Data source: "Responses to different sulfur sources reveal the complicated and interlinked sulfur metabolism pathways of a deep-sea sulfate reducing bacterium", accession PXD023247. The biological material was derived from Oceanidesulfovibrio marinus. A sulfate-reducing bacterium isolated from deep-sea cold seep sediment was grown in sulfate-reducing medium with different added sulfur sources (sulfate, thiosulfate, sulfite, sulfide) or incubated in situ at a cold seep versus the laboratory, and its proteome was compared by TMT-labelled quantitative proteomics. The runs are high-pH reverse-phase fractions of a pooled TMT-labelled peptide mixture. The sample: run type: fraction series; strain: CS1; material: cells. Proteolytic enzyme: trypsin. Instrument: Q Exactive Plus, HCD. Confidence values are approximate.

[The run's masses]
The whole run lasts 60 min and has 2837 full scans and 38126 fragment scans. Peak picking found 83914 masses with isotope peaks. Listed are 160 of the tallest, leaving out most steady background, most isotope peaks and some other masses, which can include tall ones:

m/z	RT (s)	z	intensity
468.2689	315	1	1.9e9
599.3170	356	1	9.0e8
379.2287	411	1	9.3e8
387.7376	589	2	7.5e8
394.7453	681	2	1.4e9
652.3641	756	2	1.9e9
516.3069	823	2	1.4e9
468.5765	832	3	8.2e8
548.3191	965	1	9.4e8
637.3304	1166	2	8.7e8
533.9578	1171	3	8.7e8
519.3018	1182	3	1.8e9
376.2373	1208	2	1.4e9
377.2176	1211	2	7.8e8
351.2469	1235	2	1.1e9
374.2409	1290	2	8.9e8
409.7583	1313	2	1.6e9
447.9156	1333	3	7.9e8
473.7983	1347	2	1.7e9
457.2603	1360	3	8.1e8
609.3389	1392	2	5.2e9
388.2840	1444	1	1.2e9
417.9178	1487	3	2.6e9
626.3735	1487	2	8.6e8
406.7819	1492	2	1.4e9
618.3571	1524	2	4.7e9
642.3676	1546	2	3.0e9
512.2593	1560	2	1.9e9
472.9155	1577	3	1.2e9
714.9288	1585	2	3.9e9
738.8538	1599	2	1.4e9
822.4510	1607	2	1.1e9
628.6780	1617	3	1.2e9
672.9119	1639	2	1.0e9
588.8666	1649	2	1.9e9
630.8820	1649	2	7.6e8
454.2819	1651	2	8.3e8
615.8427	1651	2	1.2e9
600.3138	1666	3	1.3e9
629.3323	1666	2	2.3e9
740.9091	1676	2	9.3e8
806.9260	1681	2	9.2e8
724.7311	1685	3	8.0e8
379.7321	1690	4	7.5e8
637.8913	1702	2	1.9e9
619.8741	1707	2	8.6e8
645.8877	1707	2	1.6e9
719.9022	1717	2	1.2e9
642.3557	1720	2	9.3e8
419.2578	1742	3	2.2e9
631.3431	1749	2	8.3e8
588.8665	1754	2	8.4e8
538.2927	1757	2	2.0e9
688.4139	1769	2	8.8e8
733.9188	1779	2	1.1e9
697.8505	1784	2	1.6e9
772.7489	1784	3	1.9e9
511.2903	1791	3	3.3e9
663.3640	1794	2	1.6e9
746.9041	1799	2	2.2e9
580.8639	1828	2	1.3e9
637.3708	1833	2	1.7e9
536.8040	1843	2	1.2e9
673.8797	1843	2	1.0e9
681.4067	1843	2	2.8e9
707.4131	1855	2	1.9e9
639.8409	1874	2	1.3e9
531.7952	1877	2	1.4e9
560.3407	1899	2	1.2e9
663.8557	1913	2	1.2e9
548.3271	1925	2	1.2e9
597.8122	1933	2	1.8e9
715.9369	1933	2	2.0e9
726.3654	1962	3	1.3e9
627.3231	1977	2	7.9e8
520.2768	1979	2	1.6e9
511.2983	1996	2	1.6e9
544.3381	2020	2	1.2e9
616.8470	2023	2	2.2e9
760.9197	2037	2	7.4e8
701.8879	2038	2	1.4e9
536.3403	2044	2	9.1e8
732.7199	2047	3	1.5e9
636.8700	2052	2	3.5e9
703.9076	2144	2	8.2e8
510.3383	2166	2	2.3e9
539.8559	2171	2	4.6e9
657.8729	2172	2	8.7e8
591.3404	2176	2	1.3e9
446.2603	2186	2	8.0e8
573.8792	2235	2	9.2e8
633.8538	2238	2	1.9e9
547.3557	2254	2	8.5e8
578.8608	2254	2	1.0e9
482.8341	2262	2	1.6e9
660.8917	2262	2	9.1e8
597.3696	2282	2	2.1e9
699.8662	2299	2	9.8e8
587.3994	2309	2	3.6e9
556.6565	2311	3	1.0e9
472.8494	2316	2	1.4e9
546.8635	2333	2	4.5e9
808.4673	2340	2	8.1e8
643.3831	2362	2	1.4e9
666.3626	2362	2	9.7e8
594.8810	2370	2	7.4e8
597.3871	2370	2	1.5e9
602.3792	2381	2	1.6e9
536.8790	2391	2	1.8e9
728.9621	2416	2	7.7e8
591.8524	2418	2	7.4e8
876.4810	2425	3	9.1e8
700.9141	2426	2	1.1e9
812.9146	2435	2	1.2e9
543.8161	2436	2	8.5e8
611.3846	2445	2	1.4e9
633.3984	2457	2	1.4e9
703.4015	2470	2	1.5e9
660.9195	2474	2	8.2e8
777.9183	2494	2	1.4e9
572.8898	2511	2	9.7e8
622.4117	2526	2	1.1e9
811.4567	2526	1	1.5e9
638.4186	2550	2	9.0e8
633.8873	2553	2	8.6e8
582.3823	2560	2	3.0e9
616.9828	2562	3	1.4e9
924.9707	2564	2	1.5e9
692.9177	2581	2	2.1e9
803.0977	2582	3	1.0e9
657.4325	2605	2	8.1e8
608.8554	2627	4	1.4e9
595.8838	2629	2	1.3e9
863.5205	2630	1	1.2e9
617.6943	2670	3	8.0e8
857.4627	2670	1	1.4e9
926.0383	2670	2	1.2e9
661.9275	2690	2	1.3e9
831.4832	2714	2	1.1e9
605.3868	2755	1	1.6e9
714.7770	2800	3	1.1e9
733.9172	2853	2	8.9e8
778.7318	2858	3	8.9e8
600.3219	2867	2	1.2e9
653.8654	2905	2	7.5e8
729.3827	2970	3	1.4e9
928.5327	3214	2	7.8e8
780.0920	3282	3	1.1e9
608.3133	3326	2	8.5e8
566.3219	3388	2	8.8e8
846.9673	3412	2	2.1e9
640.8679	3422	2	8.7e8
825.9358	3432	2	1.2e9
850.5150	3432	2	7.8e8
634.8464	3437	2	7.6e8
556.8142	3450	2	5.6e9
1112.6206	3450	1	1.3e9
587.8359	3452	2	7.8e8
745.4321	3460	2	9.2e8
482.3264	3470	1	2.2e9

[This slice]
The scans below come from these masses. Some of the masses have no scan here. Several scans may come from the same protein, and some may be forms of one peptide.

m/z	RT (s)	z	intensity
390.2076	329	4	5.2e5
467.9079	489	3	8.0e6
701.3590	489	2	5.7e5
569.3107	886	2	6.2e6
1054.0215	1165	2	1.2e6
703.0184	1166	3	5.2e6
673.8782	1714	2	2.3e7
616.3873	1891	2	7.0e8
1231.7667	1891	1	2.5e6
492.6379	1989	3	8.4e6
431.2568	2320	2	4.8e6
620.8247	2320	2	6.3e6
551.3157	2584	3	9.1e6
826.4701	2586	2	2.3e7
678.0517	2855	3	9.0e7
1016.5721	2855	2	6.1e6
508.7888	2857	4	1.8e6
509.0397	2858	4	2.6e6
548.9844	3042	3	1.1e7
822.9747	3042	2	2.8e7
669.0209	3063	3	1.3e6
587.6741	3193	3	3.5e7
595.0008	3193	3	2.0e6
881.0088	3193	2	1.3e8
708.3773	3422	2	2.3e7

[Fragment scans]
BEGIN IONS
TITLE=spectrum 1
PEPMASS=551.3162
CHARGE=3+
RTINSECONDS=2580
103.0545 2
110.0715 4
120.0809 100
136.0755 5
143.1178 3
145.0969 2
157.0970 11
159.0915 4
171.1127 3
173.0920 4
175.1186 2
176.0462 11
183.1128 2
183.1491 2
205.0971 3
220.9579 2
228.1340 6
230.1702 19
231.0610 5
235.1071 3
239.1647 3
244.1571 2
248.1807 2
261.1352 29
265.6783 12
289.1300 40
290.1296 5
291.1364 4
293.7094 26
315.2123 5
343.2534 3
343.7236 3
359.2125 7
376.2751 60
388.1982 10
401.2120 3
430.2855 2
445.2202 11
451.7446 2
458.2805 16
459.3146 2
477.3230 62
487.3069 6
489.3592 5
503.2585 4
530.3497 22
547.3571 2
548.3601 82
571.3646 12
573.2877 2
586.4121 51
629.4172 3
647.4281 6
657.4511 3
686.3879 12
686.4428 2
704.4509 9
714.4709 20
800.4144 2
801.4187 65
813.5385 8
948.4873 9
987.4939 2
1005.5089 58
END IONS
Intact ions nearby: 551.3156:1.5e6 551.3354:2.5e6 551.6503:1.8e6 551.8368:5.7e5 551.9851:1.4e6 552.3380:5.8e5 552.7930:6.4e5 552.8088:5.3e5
Proposed peptide: [TMT6plex]-EVLN[Deamidated]DFGVATK[TMT6plex] (prob. 0.99)
From: Polyhydroxyalkanoate synthesis regulator phasin (DQK91_20565, A0A6P1ZA79)
Fragment annotation: 376.2751: y1+; 477.3230: y2+; 239.1647: y2++; 548.3601: y3+; 647.4281: y4+; 704.4509: y5+; 359.2125: b1+; 458.2805: b2+; 571.3646: b3+; 686.3879: b4+; 801.4187: b5+; 948.4873: b6+; 1005.5089: b7+; 459.3146: y2-H2O+; 530.3497: y3-H2O+; 265.6783: y3-H2O++; 629.4172: y4-H2O+; 315.2123: y4-H2O++; 686.4428: y5-H2O+; 343.7236: y5-H2O++; 987.4939: b7-H2O+; 430.2855: a2+; 143.1178: int. VA-CO; 145.0969: int. AT-CO; 157.0970: int. GV; 171.1127: int. VA; 173.0920: int. AT; 205.0971: int. FG; 228.1340: int. GVA; 231.0610: int. N[Deamidated]D; 120.0809: F immonium; 230.1702: tag ion

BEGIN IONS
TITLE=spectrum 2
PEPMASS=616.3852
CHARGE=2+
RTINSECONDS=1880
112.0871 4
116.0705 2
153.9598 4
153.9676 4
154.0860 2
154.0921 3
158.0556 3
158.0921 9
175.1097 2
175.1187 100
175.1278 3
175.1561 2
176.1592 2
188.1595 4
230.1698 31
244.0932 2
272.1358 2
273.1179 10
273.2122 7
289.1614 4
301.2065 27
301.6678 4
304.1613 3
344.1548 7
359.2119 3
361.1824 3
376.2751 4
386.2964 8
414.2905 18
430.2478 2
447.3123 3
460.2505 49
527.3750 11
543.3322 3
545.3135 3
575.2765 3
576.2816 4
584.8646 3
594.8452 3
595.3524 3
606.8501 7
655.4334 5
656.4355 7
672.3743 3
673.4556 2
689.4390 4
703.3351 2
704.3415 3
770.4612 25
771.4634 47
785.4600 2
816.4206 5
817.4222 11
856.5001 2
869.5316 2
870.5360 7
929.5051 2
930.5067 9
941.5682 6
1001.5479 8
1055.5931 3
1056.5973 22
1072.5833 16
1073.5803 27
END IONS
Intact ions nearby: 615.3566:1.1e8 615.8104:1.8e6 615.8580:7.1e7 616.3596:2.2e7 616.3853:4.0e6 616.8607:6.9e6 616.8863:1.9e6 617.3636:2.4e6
Proposed peptide: [TMT6plex]-ALEEIAK[TMT6plex] (prob. 0.90)
From: HD domain-containing protein (DQK91_10215, A0A6P1ZKZ5)
Fragment annotation: 376.2751: y1+; 447.3123: y2+; 689.4390: y4+; 301.2065: b1+; 414.2905: b2+; 543.3322: b3+; 672.3743: b4+; 785.4600: b5+; 856.5001: b6+; 273.2122: a1+; 386.2964: a2+; 230.1698: tag ion
Likely interfering peptide: [TMT6plex]-AILQDVADR/2 at m/z 615.36, with 175.1187: y1+; 361.1824: y3+; 460.2505: y4+; 527.3750: b3+; 575.2765: y5+; 655.4334: b4+; 703.3351: y6+; 770.4612: b5+; 816.4206: y7+; 869.5316: b6+; 929.5051: y8+; 1055.5931: b8+

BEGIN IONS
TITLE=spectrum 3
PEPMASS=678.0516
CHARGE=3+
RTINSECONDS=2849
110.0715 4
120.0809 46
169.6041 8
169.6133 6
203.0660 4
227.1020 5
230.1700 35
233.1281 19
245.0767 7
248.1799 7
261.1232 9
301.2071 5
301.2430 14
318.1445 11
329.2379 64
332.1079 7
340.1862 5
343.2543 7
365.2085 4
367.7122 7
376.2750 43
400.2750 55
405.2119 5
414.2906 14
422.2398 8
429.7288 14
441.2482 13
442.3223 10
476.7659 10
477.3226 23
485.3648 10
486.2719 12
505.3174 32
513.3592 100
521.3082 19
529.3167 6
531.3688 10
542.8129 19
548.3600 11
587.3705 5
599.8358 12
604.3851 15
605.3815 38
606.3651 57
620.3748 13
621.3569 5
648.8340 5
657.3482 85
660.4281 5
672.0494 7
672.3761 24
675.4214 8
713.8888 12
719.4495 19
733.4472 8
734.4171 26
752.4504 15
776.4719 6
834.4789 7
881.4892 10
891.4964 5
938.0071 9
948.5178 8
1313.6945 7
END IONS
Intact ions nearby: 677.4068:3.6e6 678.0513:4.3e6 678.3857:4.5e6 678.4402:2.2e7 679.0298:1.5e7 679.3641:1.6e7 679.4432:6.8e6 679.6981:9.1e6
Proposed peptide: [TMT6plex]-DRVEELLNDITEK[TMT6plex] (prob. 0.99)
From: Polyhydroxyalkanoate synthesis regulator phasin (DQK91_20565, A0A6P1ZA79)
Fragment annotation: 376.2750: y1+; 505.3174: y2+; 606.3651: y3+; 719.4495: y4+; 834.4789: y5+; 948.5178: y6+; 365.2085: b4++; 429.7288: b5++; 486.2719: b6++; 542.8129: b7++; 599.8358: b8++; 1313.6945: b9+; 657.3482: b9++; 713.8888: b10++; 648.8340: b9-NH3++; 672.0494: parent-H2O+++; 672.3761: parent-NH3+++; 230.1700: tag ion

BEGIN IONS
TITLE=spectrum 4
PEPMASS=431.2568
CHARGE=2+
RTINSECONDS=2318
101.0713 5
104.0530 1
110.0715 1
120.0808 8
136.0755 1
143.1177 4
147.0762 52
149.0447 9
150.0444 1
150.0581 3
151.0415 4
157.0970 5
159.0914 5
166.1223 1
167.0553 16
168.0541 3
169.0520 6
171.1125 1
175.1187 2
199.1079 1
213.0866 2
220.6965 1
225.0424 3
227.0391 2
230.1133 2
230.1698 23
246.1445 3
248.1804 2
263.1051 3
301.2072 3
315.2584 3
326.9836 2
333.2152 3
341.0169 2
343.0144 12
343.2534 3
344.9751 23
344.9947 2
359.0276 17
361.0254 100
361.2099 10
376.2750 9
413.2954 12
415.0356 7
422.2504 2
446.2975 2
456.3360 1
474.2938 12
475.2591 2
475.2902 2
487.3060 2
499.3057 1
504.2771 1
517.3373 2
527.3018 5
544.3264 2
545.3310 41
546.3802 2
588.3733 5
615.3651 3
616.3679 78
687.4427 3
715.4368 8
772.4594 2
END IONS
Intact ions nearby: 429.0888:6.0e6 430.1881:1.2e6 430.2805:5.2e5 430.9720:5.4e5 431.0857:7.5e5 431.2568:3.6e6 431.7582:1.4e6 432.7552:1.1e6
Proposed peptide: [TMT6plex]-MLAAVGA (prob. 0.80)
From: Gfo/Idh/MocA family oxidoreductase (E8L03_01795, A0ABX6NBW3), if the peptide is right
Fragment annotation: 147.0762: y2+; 246.1445: y3+; 361.2099: b1+; 474.2938: b2+; 545.3310: b3+; 616.3679: b4+; 715.4368: b5+; 772.4594: b6+; 333.2152: a1+; 446.2975: a2+; 517.3373: a3+; 588.3733: a4+; 687.4427: a5+; 422.2504: parent-H2O++; 104.0530: M immonium; 230.1698: tag ion

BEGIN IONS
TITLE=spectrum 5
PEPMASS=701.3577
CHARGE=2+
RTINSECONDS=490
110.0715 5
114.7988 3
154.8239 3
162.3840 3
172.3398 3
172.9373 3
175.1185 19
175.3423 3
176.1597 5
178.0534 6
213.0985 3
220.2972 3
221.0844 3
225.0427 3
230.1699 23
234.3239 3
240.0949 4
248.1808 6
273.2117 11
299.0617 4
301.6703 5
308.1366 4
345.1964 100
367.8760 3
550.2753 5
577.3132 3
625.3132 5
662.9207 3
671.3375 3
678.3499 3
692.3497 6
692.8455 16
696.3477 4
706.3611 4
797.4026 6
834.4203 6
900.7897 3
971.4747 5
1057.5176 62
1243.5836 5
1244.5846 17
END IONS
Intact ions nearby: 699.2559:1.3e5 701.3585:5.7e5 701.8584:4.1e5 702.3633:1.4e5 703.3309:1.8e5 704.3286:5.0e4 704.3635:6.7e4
Proposed peptide: [TMT6plex]-DPYTAGHQQR (prob. 0.99)
From: HD domain-containing protein (DQK91_10215, A0A6P1ZKZ5)
Fragment annotation: 175.1185: y1+; 625.3132: y5+; 696.3477: y6+; 797.4026: y7+; 1057.5176: y9+; 345.1964: b1+; 706.3611: b4+; 834.4203: b6+; 971.4747: b7+; 550.2753: b8++; 577.3132: a3+; 692.3497: parent-H2O++; 692.8455: parent-NH3++; 110.0715: H immonium; 230.1699: tag ion

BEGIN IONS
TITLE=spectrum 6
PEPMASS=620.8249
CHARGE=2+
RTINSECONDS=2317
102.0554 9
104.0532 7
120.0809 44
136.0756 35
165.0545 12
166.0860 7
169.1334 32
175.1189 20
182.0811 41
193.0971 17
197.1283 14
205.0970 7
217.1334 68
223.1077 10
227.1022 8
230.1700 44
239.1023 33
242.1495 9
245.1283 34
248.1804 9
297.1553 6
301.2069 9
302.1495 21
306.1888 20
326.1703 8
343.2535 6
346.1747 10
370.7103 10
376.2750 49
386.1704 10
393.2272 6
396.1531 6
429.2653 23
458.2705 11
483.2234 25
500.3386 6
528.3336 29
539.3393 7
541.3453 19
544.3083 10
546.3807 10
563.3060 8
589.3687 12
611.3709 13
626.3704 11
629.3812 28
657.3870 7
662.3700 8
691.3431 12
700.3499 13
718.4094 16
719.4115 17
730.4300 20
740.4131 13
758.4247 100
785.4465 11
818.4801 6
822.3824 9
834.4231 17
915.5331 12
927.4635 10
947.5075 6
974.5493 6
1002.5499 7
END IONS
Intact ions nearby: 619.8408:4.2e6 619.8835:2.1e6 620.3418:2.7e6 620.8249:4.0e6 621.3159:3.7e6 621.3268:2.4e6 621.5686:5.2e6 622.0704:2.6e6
Proposed peptide: [TMT6plex]-AQVTEPFGY (prob. 0.99)
From: HD domain-containing protein (DQK91_10215, A0A6P1ZKZ5)
Fragment annotation: 182.0811: y1+; 239.1023: y2+; 386.1704: y3+; 483.2234: y4+; 301.2069: b1+; 429.2653: b2+; 528.3336: b3+; 629.3812: b4+; 758.4247: b5+; 1002.5499: b7+; 611.3709: b4-H2O+; 740.4131: b5-H2O+; 500.3386: a3+; 730.4300: a5+; 974.5493: a7+; 302.1495: int. PFG; 102.0554: E immonium; 120.0809: F immonium; 136.0756: Y immonium; 230.1700: tag ion

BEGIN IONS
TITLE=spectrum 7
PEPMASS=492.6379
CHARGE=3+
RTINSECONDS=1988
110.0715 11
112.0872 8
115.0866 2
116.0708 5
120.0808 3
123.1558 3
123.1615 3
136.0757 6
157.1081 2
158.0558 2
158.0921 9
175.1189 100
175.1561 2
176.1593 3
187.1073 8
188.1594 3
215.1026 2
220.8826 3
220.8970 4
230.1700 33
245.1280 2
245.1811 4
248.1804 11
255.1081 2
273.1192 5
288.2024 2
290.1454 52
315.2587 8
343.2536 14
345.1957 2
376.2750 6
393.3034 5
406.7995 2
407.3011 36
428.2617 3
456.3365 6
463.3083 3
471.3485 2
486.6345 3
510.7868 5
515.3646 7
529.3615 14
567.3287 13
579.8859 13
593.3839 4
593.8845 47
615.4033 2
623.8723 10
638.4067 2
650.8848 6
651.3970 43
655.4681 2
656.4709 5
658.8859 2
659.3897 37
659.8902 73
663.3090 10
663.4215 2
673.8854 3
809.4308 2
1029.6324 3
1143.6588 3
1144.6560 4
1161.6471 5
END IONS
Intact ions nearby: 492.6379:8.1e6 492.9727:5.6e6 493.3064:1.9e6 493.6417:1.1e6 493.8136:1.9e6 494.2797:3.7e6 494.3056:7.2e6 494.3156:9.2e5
Proposed peptide: [TMT6plex]-IIK[TMT6plex]PFEDR (prob. 0.99)
From: HD domain-containing protein (DQK91_10215, A0A6P1ZKZ5)
Fragment annotation: 175.1189: y1+; 290.1454: y2+; 663.3090: y5+; 510.7868: y6++; 567.3287: y7++; 343.2536: b1+; 456.3365: b2+; 407.3011: b3++; 529.3615: b5++; 593.8845: b6++; 651.3970: b7++; 157.1081: y1-H2O+; 158.0921: y1-NH3+; 273.1192: y2-NH3+; 315.2587: a1+; 486.6345: parent-H2O+++; 245.1280: int. PF; 471.3485: int. IK[TMT6plex]; 112.0872: R-NH3 immonium; 120.0808: F immonium; 230.1700: tag ion

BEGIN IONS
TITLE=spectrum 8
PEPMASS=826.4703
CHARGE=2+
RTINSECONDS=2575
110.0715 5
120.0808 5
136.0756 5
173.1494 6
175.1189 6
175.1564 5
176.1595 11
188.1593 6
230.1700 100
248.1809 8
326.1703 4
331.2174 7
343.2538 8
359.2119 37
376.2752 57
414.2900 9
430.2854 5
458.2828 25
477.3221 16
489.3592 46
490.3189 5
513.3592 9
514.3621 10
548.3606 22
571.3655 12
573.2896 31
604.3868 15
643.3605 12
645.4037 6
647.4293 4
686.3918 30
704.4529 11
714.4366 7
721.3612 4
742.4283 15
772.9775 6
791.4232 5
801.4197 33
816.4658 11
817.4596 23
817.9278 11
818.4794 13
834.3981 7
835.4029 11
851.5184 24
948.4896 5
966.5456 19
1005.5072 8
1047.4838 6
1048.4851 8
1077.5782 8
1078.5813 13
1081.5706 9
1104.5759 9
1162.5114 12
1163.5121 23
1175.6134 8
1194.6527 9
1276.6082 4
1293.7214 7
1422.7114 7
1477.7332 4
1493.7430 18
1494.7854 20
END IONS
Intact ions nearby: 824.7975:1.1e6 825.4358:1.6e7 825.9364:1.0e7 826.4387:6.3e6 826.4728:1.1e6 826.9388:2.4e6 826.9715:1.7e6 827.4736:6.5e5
The same neutral mass as scan 1, at another charge and at about the same time. Recurring here: that scan's b5+, b6+, b7+, y1+, y2+, y3+, y4+ and y5+.
Proposed peptide: [TMT6plex]-EVLN[Deamidated]DFGVATK[TMT6plex] (prob. 0.99)
From: Polyhydroxyalkanoate synthesis regulator phasin (DQK91_20565, A0A6P1ZA79)
Fragment annotation: 376.2752: y1+; 477.3221: y2+; 548.3606: y3+; 647.4293: y4+; 704.4529: y5+; 851.5184: y6+; 966.5456: y7+; 1081.5706: y8+; 1194.6527: y9+; 1293.7214: y10+; 359.2119: b1+; 458.2828: b2+; 571.3655: b3+; 686.3918: b4+; 801.4197: b5+; 948.4896: b6+; 1005.5072: b7+; 1104.5759: b8+; 1175.6134: b9+; 331.2174: a1+; 430.2854: a2+; 817.4596: parent-H2O++; 120.0808: F immonium; 230.1700: tag ion

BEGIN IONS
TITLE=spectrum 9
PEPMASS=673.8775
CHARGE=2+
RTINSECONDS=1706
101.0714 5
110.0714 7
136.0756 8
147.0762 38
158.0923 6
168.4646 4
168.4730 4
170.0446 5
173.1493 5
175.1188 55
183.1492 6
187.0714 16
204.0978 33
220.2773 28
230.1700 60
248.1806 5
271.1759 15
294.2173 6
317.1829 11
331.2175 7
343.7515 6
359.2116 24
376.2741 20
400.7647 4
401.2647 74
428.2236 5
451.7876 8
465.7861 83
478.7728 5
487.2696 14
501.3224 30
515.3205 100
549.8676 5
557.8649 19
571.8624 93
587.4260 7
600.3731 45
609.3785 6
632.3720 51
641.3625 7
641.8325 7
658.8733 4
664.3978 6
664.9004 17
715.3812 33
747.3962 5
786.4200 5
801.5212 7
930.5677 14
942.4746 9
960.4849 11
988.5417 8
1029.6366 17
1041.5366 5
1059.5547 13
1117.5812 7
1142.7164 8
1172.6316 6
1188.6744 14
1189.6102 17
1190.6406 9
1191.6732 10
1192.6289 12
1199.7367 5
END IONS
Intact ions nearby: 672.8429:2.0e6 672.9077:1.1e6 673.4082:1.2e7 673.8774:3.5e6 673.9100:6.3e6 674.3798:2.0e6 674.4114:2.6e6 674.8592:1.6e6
Proposed peptide: [TMT6plex]-EQIDASSVLR (prob. 0.99)
From: Glutamine--scyllo-inositol aminotransferase (DQK91_07735, A0A6P1ZIA0)
Fragment annotation: 175.1188: y1+; 632.3720: y6+; 747.3962: y7+; 988.5417: y9+; 359.2116: b1+; 487.2696: b2+; 715.3812: b4+; 786.4200: b5+; 960.4849: b7+; 1059.5547: b8+; 1172.6316: b9+; 158.0923: y1-NH3+; 271.1759: y2-NH3+; 942.4746: b7-H2O+; 1041.5366: b8-H2O+; 331.2175: a1+; 101.0714: Q immonium; 230.1700: tag ion

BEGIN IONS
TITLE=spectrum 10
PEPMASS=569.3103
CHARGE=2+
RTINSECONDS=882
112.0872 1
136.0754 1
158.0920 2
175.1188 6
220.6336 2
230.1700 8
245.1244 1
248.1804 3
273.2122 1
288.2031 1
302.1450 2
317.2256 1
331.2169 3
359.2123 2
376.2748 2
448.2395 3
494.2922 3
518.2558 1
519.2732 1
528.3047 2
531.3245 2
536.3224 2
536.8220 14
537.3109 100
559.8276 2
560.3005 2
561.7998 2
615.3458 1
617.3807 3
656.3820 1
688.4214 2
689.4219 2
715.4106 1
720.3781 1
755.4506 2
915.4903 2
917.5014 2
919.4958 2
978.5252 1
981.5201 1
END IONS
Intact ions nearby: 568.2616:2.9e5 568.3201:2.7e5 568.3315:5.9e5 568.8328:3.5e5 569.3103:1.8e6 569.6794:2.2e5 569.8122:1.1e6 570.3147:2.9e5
Proposed peptide: [TMT6plex]-EM[Oxidation]TIVGSR (prob. 0.90)
From: Gfo/Idh/MocA family oxidoreductase (E8L03_01795, A0ABX6NBW3)
Fragment annotation: 175.1188: y1+; 531.3245: y5+; 359.2123: b1+; 720.3781: b4+; 158.0920: y1-NH3+; 245.1244: y2-NH3+; 302.1450: y3-NH3+; 615.3458: y6-NH3+; 715.4106: y7-CH4SO+; 656.3820: b4-CH4SO+; 755.4506: b5-CH4SO+; 331.2169: a1+; 537.3109: parent-CH4SO++; 560.3005: parent-H2O++; 112.0872: R-NH3 immonium; 230.1700: tag ion

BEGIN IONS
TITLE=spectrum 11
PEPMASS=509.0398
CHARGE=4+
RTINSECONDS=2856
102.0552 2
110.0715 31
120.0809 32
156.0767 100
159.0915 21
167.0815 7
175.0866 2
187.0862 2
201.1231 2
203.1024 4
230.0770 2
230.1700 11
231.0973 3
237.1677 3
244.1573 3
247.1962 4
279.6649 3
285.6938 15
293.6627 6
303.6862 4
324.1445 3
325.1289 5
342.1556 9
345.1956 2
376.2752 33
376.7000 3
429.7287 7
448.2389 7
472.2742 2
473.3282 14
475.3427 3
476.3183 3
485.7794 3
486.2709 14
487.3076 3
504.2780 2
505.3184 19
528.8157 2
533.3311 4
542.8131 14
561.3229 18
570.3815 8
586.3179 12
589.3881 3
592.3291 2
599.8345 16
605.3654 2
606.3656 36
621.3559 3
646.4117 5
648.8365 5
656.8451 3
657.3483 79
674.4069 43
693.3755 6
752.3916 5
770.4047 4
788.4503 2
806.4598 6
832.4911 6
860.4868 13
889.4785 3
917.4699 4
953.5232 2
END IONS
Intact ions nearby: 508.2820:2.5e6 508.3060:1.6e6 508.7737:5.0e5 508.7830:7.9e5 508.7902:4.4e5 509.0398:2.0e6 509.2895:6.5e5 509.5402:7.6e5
Proposed peptide: [TMT6plex]-DRVEELLNDITEK[TMT6plex] via the M+1 peak (prob. 0.99)
From: Polyhydroxyalkanoate synthesis regulator phasin (DQK91_20565, A0A6P1ZA79)
Fragment annotation: 376.2752: y1+; 505.3184: y2+; 606.3656: y3+; 303.6862: y3++; 345.1956: b1+; 429.7287: b5++; 486.2709: b6++; 542.8131: b7++; 599.8345: b8++; 657.3483: b9++; 487.3076: y2-H2O+; 244.1573: y2-H2O++; 953.5232: b6-H2O+; 648.8365: b9-NH3++; 102.0552: E immonium; 230.1700: tag ion

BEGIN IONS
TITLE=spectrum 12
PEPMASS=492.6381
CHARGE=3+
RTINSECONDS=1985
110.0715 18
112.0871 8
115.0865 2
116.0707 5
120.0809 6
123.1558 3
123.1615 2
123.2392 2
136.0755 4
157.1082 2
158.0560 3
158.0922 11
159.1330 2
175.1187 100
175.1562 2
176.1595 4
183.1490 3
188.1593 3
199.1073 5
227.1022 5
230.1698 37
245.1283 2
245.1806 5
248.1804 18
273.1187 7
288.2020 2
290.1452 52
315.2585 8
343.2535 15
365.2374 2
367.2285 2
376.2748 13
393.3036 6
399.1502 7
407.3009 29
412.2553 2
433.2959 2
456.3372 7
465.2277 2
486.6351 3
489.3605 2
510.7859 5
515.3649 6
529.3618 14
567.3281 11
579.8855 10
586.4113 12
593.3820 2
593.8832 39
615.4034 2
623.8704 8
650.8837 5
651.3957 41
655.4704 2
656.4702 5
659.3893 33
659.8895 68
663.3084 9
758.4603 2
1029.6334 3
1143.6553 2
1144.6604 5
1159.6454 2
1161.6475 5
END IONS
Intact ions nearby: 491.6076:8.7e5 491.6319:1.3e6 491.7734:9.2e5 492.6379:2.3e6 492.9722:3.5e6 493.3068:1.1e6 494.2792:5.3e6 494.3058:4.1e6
Same precursor as scan 7 and at about the same time. Recurring here: scan 7's b5++, b6++, b7++, y1+, y2+, y5+, y6++ and y7++.
Proposed peptide: [TMT6plex]-IIK[TMT6plex]PFEDR (prob. 0.99)
From: HD domain-containing protein (DQK91_10215, A0A6P1ZKZ5)
Fragment annotation: 175.1187: y1+; 290.1452: y2+; 663.3084: y5+; 510.7859: y6++; 567.3281: y7++; 343.2535: b1+; 456.3372: b2+; 407.3009: b3++; 529.3618: b5++; 593.8832: b6++; 651.3957: b7++; 157.1082: y1-H2O+; 158.0922: y1-NH3+; 273.1187: y2-NH3+; 315.2585: a1+; 486.6351: parent-H2O+++; 245.1283: int. PF; 112.0871: R-NH3 immonium; 120.0809: F immonium; 230.1698: tag ion

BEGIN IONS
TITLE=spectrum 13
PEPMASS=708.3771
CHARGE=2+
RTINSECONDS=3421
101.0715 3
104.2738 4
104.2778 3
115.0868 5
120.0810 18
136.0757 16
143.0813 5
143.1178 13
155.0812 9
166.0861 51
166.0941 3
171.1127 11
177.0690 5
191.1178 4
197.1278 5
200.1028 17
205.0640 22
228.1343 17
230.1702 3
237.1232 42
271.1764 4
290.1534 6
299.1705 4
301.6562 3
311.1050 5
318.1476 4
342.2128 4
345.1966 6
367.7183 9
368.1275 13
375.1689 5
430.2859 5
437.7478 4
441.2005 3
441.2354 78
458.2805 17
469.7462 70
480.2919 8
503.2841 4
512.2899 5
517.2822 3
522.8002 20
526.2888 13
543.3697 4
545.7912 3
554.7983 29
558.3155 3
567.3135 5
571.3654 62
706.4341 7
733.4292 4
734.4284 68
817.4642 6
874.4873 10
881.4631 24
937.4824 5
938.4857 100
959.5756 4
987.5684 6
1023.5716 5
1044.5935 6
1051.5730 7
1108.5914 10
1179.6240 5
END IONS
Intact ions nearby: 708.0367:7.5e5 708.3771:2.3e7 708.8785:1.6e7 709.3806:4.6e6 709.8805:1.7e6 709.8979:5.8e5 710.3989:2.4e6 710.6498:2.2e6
Proposed peptide: [TMT6plex]-DLLYM[Oxidation]GLGAAF (prob. 0.99)
From: Polyhydroxyalkanoate synthesis regulator phasin (DQK91_20565, A0A6P1ZA79)
Fragment annotation: 166.0861: y1+; 237.1232: y2+; 345.1966: b1+; 458.2805: b2+; 571.3654: b3+; 734.4284: b4+; 881.4631: b5+; 938.4857: b6+; 1051.5730: b7+; 1108.5914: b8+; 1179.6240: b9+; 817.4642: b5-CH4SO+; 874.4873: b6-CH4SO+; 987.5684: b7-CH4SO+; 1044.5935: b8-CH4SO+; 430.2859: a2+; 543.3697: a3+; 706.4341: a4+; 1023.5716: a7+; 115.0868: int. AA-CO; 143.0813: int. AA; 143.1178: int. GL-CO; 171.1127: int. GL; 177.0690: int. M[Oxidation]G-CO; 200.1028: int. GAA; 205.0640: int. M[Oxidation]G; 228.1343: int. GLG; 299.1705: int. GLGA; 311.1050: int. YM[Oxidation]; 318.1476: int. M[Oxidation]GL; 368.1275: int. YM[Oxidation]G; 375.1689: int. M[Oxidation]GLG; 120.0810: F immonium; 136.0757: Y immonium; 230.1702: tag ion

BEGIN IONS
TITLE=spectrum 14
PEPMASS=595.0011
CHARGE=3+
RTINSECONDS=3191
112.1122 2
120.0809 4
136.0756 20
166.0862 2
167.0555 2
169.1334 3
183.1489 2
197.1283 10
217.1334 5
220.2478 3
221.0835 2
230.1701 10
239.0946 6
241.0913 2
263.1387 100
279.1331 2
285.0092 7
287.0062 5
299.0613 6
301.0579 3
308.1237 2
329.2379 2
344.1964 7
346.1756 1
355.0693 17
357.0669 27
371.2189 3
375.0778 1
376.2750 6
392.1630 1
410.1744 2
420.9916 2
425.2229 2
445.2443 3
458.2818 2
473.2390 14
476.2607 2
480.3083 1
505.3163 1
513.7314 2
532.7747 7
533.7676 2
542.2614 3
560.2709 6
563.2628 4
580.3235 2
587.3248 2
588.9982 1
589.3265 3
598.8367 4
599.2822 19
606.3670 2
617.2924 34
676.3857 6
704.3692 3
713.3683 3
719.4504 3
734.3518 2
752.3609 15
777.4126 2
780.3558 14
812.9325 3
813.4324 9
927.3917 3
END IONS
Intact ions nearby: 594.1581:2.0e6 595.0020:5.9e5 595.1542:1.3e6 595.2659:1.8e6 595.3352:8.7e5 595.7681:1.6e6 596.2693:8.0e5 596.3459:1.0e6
Proposed peptide: [TMT6plex]-VEELLNDITEK[TMT6plex] + a sodium ion in place of a proton (+21.982 Da) (site open) (prob. 0.40)
From: Polyhydroxyalkanoate synthesis regulator phasin (DQK91_20565, A0A6P1ZA79), if the peptide is right
Fragment annotation: 376.2750: y1+; 505.3163: y2+; 606.3670: y3+; 719.4504: y4+; 598.8367: y8++; 329.2379: b1+; 458.2818: b2+; 587.3248: b3+; 588.9982: parent-H2O+++; 589.3265: parent-NH3+++; 230.1701: tag ion

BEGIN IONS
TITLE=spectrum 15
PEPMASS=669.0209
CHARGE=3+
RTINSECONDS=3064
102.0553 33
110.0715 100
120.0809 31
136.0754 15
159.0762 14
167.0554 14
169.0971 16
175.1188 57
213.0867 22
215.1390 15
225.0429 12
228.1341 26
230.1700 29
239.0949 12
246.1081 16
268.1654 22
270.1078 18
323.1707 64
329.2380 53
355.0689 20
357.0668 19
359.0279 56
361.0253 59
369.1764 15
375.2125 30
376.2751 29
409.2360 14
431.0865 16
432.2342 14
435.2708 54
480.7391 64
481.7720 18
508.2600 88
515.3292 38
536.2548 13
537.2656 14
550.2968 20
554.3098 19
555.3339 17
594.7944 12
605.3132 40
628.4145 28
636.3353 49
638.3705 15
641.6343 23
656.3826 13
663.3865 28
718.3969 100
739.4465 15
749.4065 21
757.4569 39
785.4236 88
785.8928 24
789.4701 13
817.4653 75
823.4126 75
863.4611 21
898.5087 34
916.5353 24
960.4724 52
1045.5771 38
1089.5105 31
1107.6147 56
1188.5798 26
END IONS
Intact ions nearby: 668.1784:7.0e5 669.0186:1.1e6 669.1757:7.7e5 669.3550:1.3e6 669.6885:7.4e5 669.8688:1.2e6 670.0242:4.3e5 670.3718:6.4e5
Proposed peptide: [TMT6plex]-YDPLVVEHC[Carbamidomethyl]LDLFR (prob. 0.99)
From: HD domain-containing protein (DQK91_10215, A0A6P1ZKZ5)
Fragment annotation: 175.1188: y1+; 435.2708: y3+; 550.2968: y4+; 663.3865: y5+; 823.4126: y6+; 960.4724: y7+; 480.7391: y7++; 1089.5105: y8+; 1188.5798: y9+; 594.7944: y9++; 508.2600: b2+; 605.3132: b3+; 718.3969: b4+; 817.4653: b5+; 916.5353: b6+; 1045.5771: b7+; 785.8928: b11++; 536.2548: y8-H2O++; 789.4701: a5+; 213.0867: int. DP; 102.0553: E immonium; 110.0715: H immonium; 120.0809: F immonium; 136.0754: Y immonium; 230.1700: tag ion

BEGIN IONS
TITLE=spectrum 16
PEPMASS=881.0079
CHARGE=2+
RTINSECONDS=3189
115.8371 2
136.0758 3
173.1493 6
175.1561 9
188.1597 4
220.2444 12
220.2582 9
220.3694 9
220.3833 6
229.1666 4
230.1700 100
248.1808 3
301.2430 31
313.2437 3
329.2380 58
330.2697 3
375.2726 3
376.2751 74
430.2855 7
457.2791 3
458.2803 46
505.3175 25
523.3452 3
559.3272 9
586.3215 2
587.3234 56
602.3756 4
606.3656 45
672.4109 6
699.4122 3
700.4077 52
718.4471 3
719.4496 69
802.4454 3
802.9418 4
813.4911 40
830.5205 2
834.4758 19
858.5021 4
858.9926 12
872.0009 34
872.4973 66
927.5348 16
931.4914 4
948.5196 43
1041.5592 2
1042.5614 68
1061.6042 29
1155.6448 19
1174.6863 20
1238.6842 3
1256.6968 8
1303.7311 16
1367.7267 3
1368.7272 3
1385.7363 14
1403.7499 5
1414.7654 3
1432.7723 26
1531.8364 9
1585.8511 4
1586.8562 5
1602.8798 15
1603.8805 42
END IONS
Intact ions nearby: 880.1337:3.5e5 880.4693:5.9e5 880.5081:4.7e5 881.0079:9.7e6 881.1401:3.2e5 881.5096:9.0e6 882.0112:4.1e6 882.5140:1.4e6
Compared with scan 3, the neutral mass is about 271.13 Da lighter. Shared peaks include that scan's y1+, y2+, y3+, y4+, y5+ and y6+. Moved by the same mass: that scan's b9+ to 1042.5614 (b7+ here).
Proposed peptide: [TMT6plex]-VEELLNDITEK[TMT6plex] (prob. 0.99)
From: Polyhydroxyalkanoate synthesis regulator phasin (DQK91_20565, A0A6P1ZA79)
Fragment annotation: 376.2751: y1+; 505.3175: y2+; 606.3656: y3+; 719.4496: y4+; 834.4758: y5+; 948.5196: y6+; 1061.6042: y7+; 1174.6863: y8+; 1303.7311: y9+; 1432.7723: y10+; 329.2380: b1+; 458.2803: b2+; 587.3234: b3+; 700.4077: b4+; 813.4911: b5+; 927.5348: b6+; 1042.5614: b7+; 1155.6448: b8+; 1256.6968: b9+; 1385.7363: b10+; 931.4914: y6-NH3+; 1414.7654: y10-H2O+; 1238.6842: b9-H2O+; 1367.7267: b10-H2O+; 301.2430: a1+; 430.2855: a2+; 559.3272: a3+; 672.4109: a4+; 872.0009: parent-H2O++; 872.4973: parent-NH3++; 230.1700: tag ion; 1368.7272: b10-H2O+ 13C

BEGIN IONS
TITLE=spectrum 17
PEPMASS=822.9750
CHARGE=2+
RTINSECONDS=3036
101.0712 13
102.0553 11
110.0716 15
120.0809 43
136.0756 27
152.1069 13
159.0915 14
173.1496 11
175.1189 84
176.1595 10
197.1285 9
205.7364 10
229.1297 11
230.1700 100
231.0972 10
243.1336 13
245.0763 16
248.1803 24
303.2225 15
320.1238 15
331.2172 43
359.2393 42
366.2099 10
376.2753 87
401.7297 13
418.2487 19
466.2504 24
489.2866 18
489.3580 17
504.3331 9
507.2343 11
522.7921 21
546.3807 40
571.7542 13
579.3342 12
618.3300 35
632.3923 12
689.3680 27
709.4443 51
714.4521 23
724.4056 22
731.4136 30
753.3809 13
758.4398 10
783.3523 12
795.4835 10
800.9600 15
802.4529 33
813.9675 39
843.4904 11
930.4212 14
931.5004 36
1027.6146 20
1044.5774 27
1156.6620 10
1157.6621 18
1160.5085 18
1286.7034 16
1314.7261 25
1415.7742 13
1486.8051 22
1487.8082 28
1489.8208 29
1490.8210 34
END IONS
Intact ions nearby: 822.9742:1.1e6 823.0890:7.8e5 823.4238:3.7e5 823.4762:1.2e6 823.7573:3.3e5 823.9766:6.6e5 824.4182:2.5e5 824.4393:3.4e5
Proposed peptide: [TMT6plex]-TSAEAIELIELAR (prob. 0.99)
From: Gfo/Idh/MocA family oxidoreductase (E8L03_01795, A0ABX6NBW3)
Fragment annotation: 175.1189: y1+; 359.2393: y3+; 714.4521: y6+; 843.4904: y7+; 1027.6146: y9+; 1156.6620: y10+; 1314.7261: y12+; 331.2172: b1+; 418.2487: b2+; 489.2866: b3+; 618.3300: b4+; 689.3680: b5+; 802.4529: b6+; 931.5004: b7+; 1044.5774: b8+; 1157.6621: b9+; 1286.7034: b10+; 229.1297: y2-NH3+; 303.2225: a1+; 813.9675: parent-H2O++; 102.0553: E immonium; 230.1700: tag ion

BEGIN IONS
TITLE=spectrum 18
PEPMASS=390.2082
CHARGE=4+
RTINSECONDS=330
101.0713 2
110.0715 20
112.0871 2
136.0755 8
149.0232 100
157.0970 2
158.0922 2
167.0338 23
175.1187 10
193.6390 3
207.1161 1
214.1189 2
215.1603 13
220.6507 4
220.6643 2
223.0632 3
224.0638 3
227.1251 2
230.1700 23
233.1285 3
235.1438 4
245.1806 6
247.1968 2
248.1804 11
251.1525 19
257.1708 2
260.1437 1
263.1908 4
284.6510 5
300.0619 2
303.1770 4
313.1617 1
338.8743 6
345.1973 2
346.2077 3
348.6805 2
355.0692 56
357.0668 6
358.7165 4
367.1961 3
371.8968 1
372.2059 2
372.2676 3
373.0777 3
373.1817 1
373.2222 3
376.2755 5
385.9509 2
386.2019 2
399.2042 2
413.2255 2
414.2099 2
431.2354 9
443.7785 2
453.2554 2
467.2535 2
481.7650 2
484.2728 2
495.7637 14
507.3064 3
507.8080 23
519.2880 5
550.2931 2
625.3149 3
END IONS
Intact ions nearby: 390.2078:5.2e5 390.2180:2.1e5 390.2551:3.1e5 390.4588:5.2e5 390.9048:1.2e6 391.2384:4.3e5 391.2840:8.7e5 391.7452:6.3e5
Proposed peptide: [TMT6plex]-RDPYTAGHQQR (prob. 0.99)
From: HD domain-containing protein (DQK91_10215, A0A6P1ZKZ5)
Fragment annotation: 175.1187: y1+; 303.1770: y2+; 431.2354: y3+; 284.6510: y4++; 625.3149: y5+; 313.1617: y5++; 348.6805: y6++; 399.2042: y7++; 193.6390: b1++; 251.1525: b2++; 467.2535: b6++; 495.7637: b7++; 158.0922: y1-NH3+; 413.2255: y3-H2O+; 414.2099: y3-NH3+; 484.2728: b2-NH3+; 372.2059: b4-H2O++; 385.9509: parent-NH3++++; 101.0713: Q immonium; 110.0715: H immonium; 112.0871: R-NH3 immonium; 136.0755: Y immonium; 230.1700: tag ion; 386.2019: parent-NH3++++ 13C

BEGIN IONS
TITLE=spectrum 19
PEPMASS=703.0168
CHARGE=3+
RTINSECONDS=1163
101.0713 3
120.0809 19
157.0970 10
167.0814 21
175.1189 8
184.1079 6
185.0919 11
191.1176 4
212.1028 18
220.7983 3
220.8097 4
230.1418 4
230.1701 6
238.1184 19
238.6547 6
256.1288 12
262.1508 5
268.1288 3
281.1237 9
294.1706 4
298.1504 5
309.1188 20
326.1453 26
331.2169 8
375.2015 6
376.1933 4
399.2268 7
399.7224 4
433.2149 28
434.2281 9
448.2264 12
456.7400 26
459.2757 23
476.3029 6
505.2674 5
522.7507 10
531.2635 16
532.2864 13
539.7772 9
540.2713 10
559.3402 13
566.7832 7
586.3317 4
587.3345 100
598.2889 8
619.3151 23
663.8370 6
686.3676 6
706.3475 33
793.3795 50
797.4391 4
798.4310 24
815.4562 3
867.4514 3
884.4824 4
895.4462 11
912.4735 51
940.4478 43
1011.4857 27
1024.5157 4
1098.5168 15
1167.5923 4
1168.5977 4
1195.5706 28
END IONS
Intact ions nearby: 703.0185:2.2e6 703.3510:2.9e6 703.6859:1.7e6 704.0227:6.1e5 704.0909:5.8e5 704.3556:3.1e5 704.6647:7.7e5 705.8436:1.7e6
Proposed peptide: [TMT6plex]-TQQPNNPSAFSSSVGNSR (prob. 0.99)
From: General secretion pathway protein GspE (DQK91_01705, A0A6P1ZLK9)
Fragment annotation: 175.1189: y1+; 262.1508: y2+; 376.1933: y3+; 433.2149: y4+; 532.2864: y5+; 619.3151: y6+; 706.3475: y7+; 793.3795: y8+; 940.4478: y9+; 1011.4857: y10+; 1098.5168: y11+; 1195.5706: y12+; 598.2889: y12++; 331.2169: b1+; 459.2757: b2+; 587.3345: b3+; 798.4310: b5+; 912.4735: b6+; 1167.5923: b9+; 895.4462: b6-NH3+; 559.3402: a3+; 884.4824: a6+; 157.0970: int. VG; 167.0814: int. PS-H2O; 184.1079: int. PN-CO; 185.0919: int. PS; 212.1028: int. PN; 238.1184: int. PSA-H2O; 256.1288: int. PSA; 326.1453: int. PNN; 101.0713: Q immonium; 120.0809: F immonium; 230.1701: tag ion; 1168.5977: b9+ 13C

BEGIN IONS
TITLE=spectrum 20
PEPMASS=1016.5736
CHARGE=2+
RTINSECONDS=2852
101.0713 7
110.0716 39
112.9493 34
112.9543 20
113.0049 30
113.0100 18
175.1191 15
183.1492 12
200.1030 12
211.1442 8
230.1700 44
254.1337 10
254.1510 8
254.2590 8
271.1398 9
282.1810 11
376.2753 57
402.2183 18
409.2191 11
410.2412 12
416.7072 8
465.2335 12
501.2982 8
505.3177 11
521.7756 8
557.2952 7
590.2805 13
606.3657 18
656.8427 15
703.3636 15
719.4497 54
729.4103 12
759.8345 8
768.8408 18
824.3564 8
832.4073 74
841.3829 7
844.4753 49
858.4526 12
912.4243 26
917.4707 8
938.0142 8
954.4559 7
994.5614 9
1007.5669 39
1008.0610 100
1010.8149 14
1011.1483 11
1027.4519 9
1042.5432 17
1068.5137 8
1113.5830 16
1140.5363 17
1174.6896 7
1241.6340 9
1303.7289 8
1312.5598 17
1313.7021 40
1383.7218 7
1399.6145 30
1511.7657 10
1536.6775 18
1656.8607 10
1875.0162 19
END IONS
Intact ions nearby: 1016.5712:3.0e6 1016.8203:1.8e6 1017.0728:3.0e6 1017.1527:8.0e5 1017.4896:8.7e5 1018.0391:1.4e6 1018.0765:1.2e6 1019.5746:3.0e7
The same neutral mass as scan 3, at another charge and at about the same time. Shared peaks include scan 3's y1+, y2+, y3+ and y4+.
Proposed peptide: [TMT6plex]-DRVEELLNDITEK[TMT6plex] (prob. 0.99)
From: Polyhydroxyalkanoate synthesis regulator phasin (DQK91_20565, A0A6P1ZA79)
Fragment annotation: 376.2753: y1+; 505.3177: y2+; 606.3657: y3+; 719.4497: y4+; 1174.6896: y8+; 1303.7289: y9+; 844.4753: y12++; 501.2982: b2+; 729.4103: b4+; 858.4526: b5+; 1656.8607: b12+; 1007.5669: parent-H2O++; 1008.0610: parent-NH3++; 230.1700: tag ion
Likely interfering peptide: [TMT6plex]-GDGMLEPIAQAAQHSGDLDAAMTEAYR/3 at m/z 1016.49, with 175.1191: y1+; 402.2183: b2+; 409.2191: y3+; 590.2805: b4+; 703.3636: b5+; 832.4073: b6+; 841.3829: y7+; 912.4243: y8+; 1027.4519: y9+; 1042.5432: b8+; 1113.5830: b9+; 1140.5363: y10+; 1241.6340: b10+; 1383.7218: b12+; 1399.6145: y13+; 1511.7657: b13+; 1536.6775: y14+

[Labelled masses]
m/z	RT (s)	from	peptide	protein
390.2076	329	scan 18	[TMT6plex]-RDPYTAGHQQR	HD domain-containing protein (A0A6P1ZKZ5)
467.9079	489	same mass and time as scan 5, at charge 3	[TMT6plex]-DPYTAGHQQR	HD domain-containing protein (A0A6P1ZKZ5)
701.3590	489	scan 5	[TMT6plex]-DPYTAGHQQR	HD domain-containing protein (A0A6P1ZKZ5)
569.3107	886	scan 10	[TMT6plex]-EM[Oxidation]TIVGSR	Gfo/Idh/MocA family oxidoreductase (A0ABX6NBW3)
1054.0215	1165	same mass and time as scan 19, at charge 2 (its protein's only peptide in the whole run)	[TMT6plex]-TQQPNNPSAFSSSVGNSR	General secretion pathway protein GspE (A0A6P1ZLK9) (rests on one peptide)
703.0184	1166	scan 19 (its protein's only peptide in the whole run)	[TMT6plex]-TQQPNNPSAFSSSVGNSR	General secretion pathway protein GspE (A0A6P1ZLK9) (rests on one peptide)
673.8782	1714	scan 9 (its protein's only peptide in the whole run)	[TMT6plex]-EQIDASSVLR	Glutamine--scyllo-inositol aminotransferase (A0A6P1ZIA0) (rests on one peptide)
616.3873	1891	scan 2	[TMT6plex]-ALEEIAK[TMT6plex]	HD domain-containing protein (A0A6P1ZKZ5)
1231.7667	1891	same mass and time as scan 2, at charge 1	[TMT6plex]-ALEEIAK[TMT6plex]	HD domain-containing protein (A0A6P1ZKZ5)
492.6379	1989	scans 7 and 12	[TMT6plex]-IIK[TMT6plex]PFEDR	HD domain-containing protein (A0A6P1ZKZ5)
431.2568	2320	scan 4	[TMT6plex]-MLAAVGA (uncertain)	Gfo/Idh/MocA family oxidoreductase (A0ABX6NBW3), if the peptide is right
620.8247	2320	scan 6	[TMT6plex]-AQVTEPFGY	HD domain-containing protein (A0A6P1ZKZ5)
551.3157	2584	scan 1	[TMT6plex]-EVLN[Deamidated]DFGVATK[TMT6plex]	Polyhydroxyalkanoate synthesis regulator phasin (A0A6P1ZA79)
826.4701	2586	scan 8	[TMT6plex]-EVLN[Deamidated]DFGVATK[TMT6plex]	Polyhydroxyalkanoate synthesis regulator phasin (A0A6P1ZA79)
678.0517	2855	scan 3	[TMT6plex]-DRVEELLNDITEK[TMT6plex]	Polyhydroxyalkanoate synthesis regulator phasin (A0A6P1ZA79)
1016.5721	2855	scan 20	[TMT6plex]-DRVEELLNDITEK[TMT6plex]	Polyhydroxyalkanoate synthesis regulator phasin (A0A6P1ZA79)
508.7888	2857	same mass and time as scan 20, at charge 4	[TMT6plex]-DRVEELLNDITEK[TMT6plex]	Polyhydroxyalkanoate synthesis regulator phasin (A0A6P1ZA79)
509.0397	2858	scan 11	[TMT6plex]-DRVEELLNDITEK[TMT6plex] via the M+1 peak	Polyhydroxyalkanoate synthesis regulator phasin (A0A6P1ZA79)
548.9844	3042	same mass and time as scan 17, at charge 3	[TMT6plex]-TSAEAIELIELAR	Gfo/Idh/MocA family oxidoreductase (A0ABX6NBW3)
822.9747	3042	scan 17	[TMT6plex]-TSAEAIELIELAR	Gfo/Idh/MocA family oxidoreductase (A0ABX6NBW3)
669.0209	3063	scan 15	[TMT6plex]-YDPLVVEHC[Carbamidomethyl]LDLFR	HD domain-containing protein (A0A6P1ZKZ5)
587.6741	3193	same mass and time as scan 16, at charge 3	[TMT6plex]-VEELLNDITEK[TMT6plex]	Polyhydroxyalkanoate synthesis regulator phasin (A0A6P1ZA79)
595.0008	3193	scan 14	[TMT6plex]-VEELLNDITEK[TMT6plex] with a sodium ion in place of a proton (+21.982 Da) (unlocalised) (only a guess)	Polyhydroxyalkanoate synthesis regulator phasin (A0A6P1ZA79), if the peptide is right
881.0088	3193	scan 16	[TMT6plex]-VEELLNDITEK[TMT6plex]	Polyhydroxyalkanoate synthesis regulator phasin (A0A6P1ZA79)
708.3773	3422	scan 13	[TMT6plex]-DLLYM[Oxidation]GLGAAF	Polyhydroxyalkanoate synthesis regulator phasin (A0A6P1ZA79)

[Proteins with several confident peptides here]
- Scans 1, 3, 8, 11, 13, 16 and 20: 4 peptides of Polyhydroxyalkanoate synthesis regulator phasin (DQK91_20565, A0A6P1ZA79). These scans cover residues 5-15, 19-31 and 67-77 of its 94 residues. Scan 14 may belong here too.
- Scans 2, 5, 6, 7, 12, 15 and 18: 6 peptides of HD domain-containing protein (DQK91_10215, A0A6P1ZKZ5). These scans cover residues 94-110, 286-296, 427-433 and 439-452 of its 459 residues.
- Scans 10 and 17: 2 peptides of Gfo/Idh/MocA family oxidoreductase (E8L03_01795, A0ABX6NBW3). These scans cover residues 99-111 and 228-235 of its 346 residues. Scan 4 may belong here too.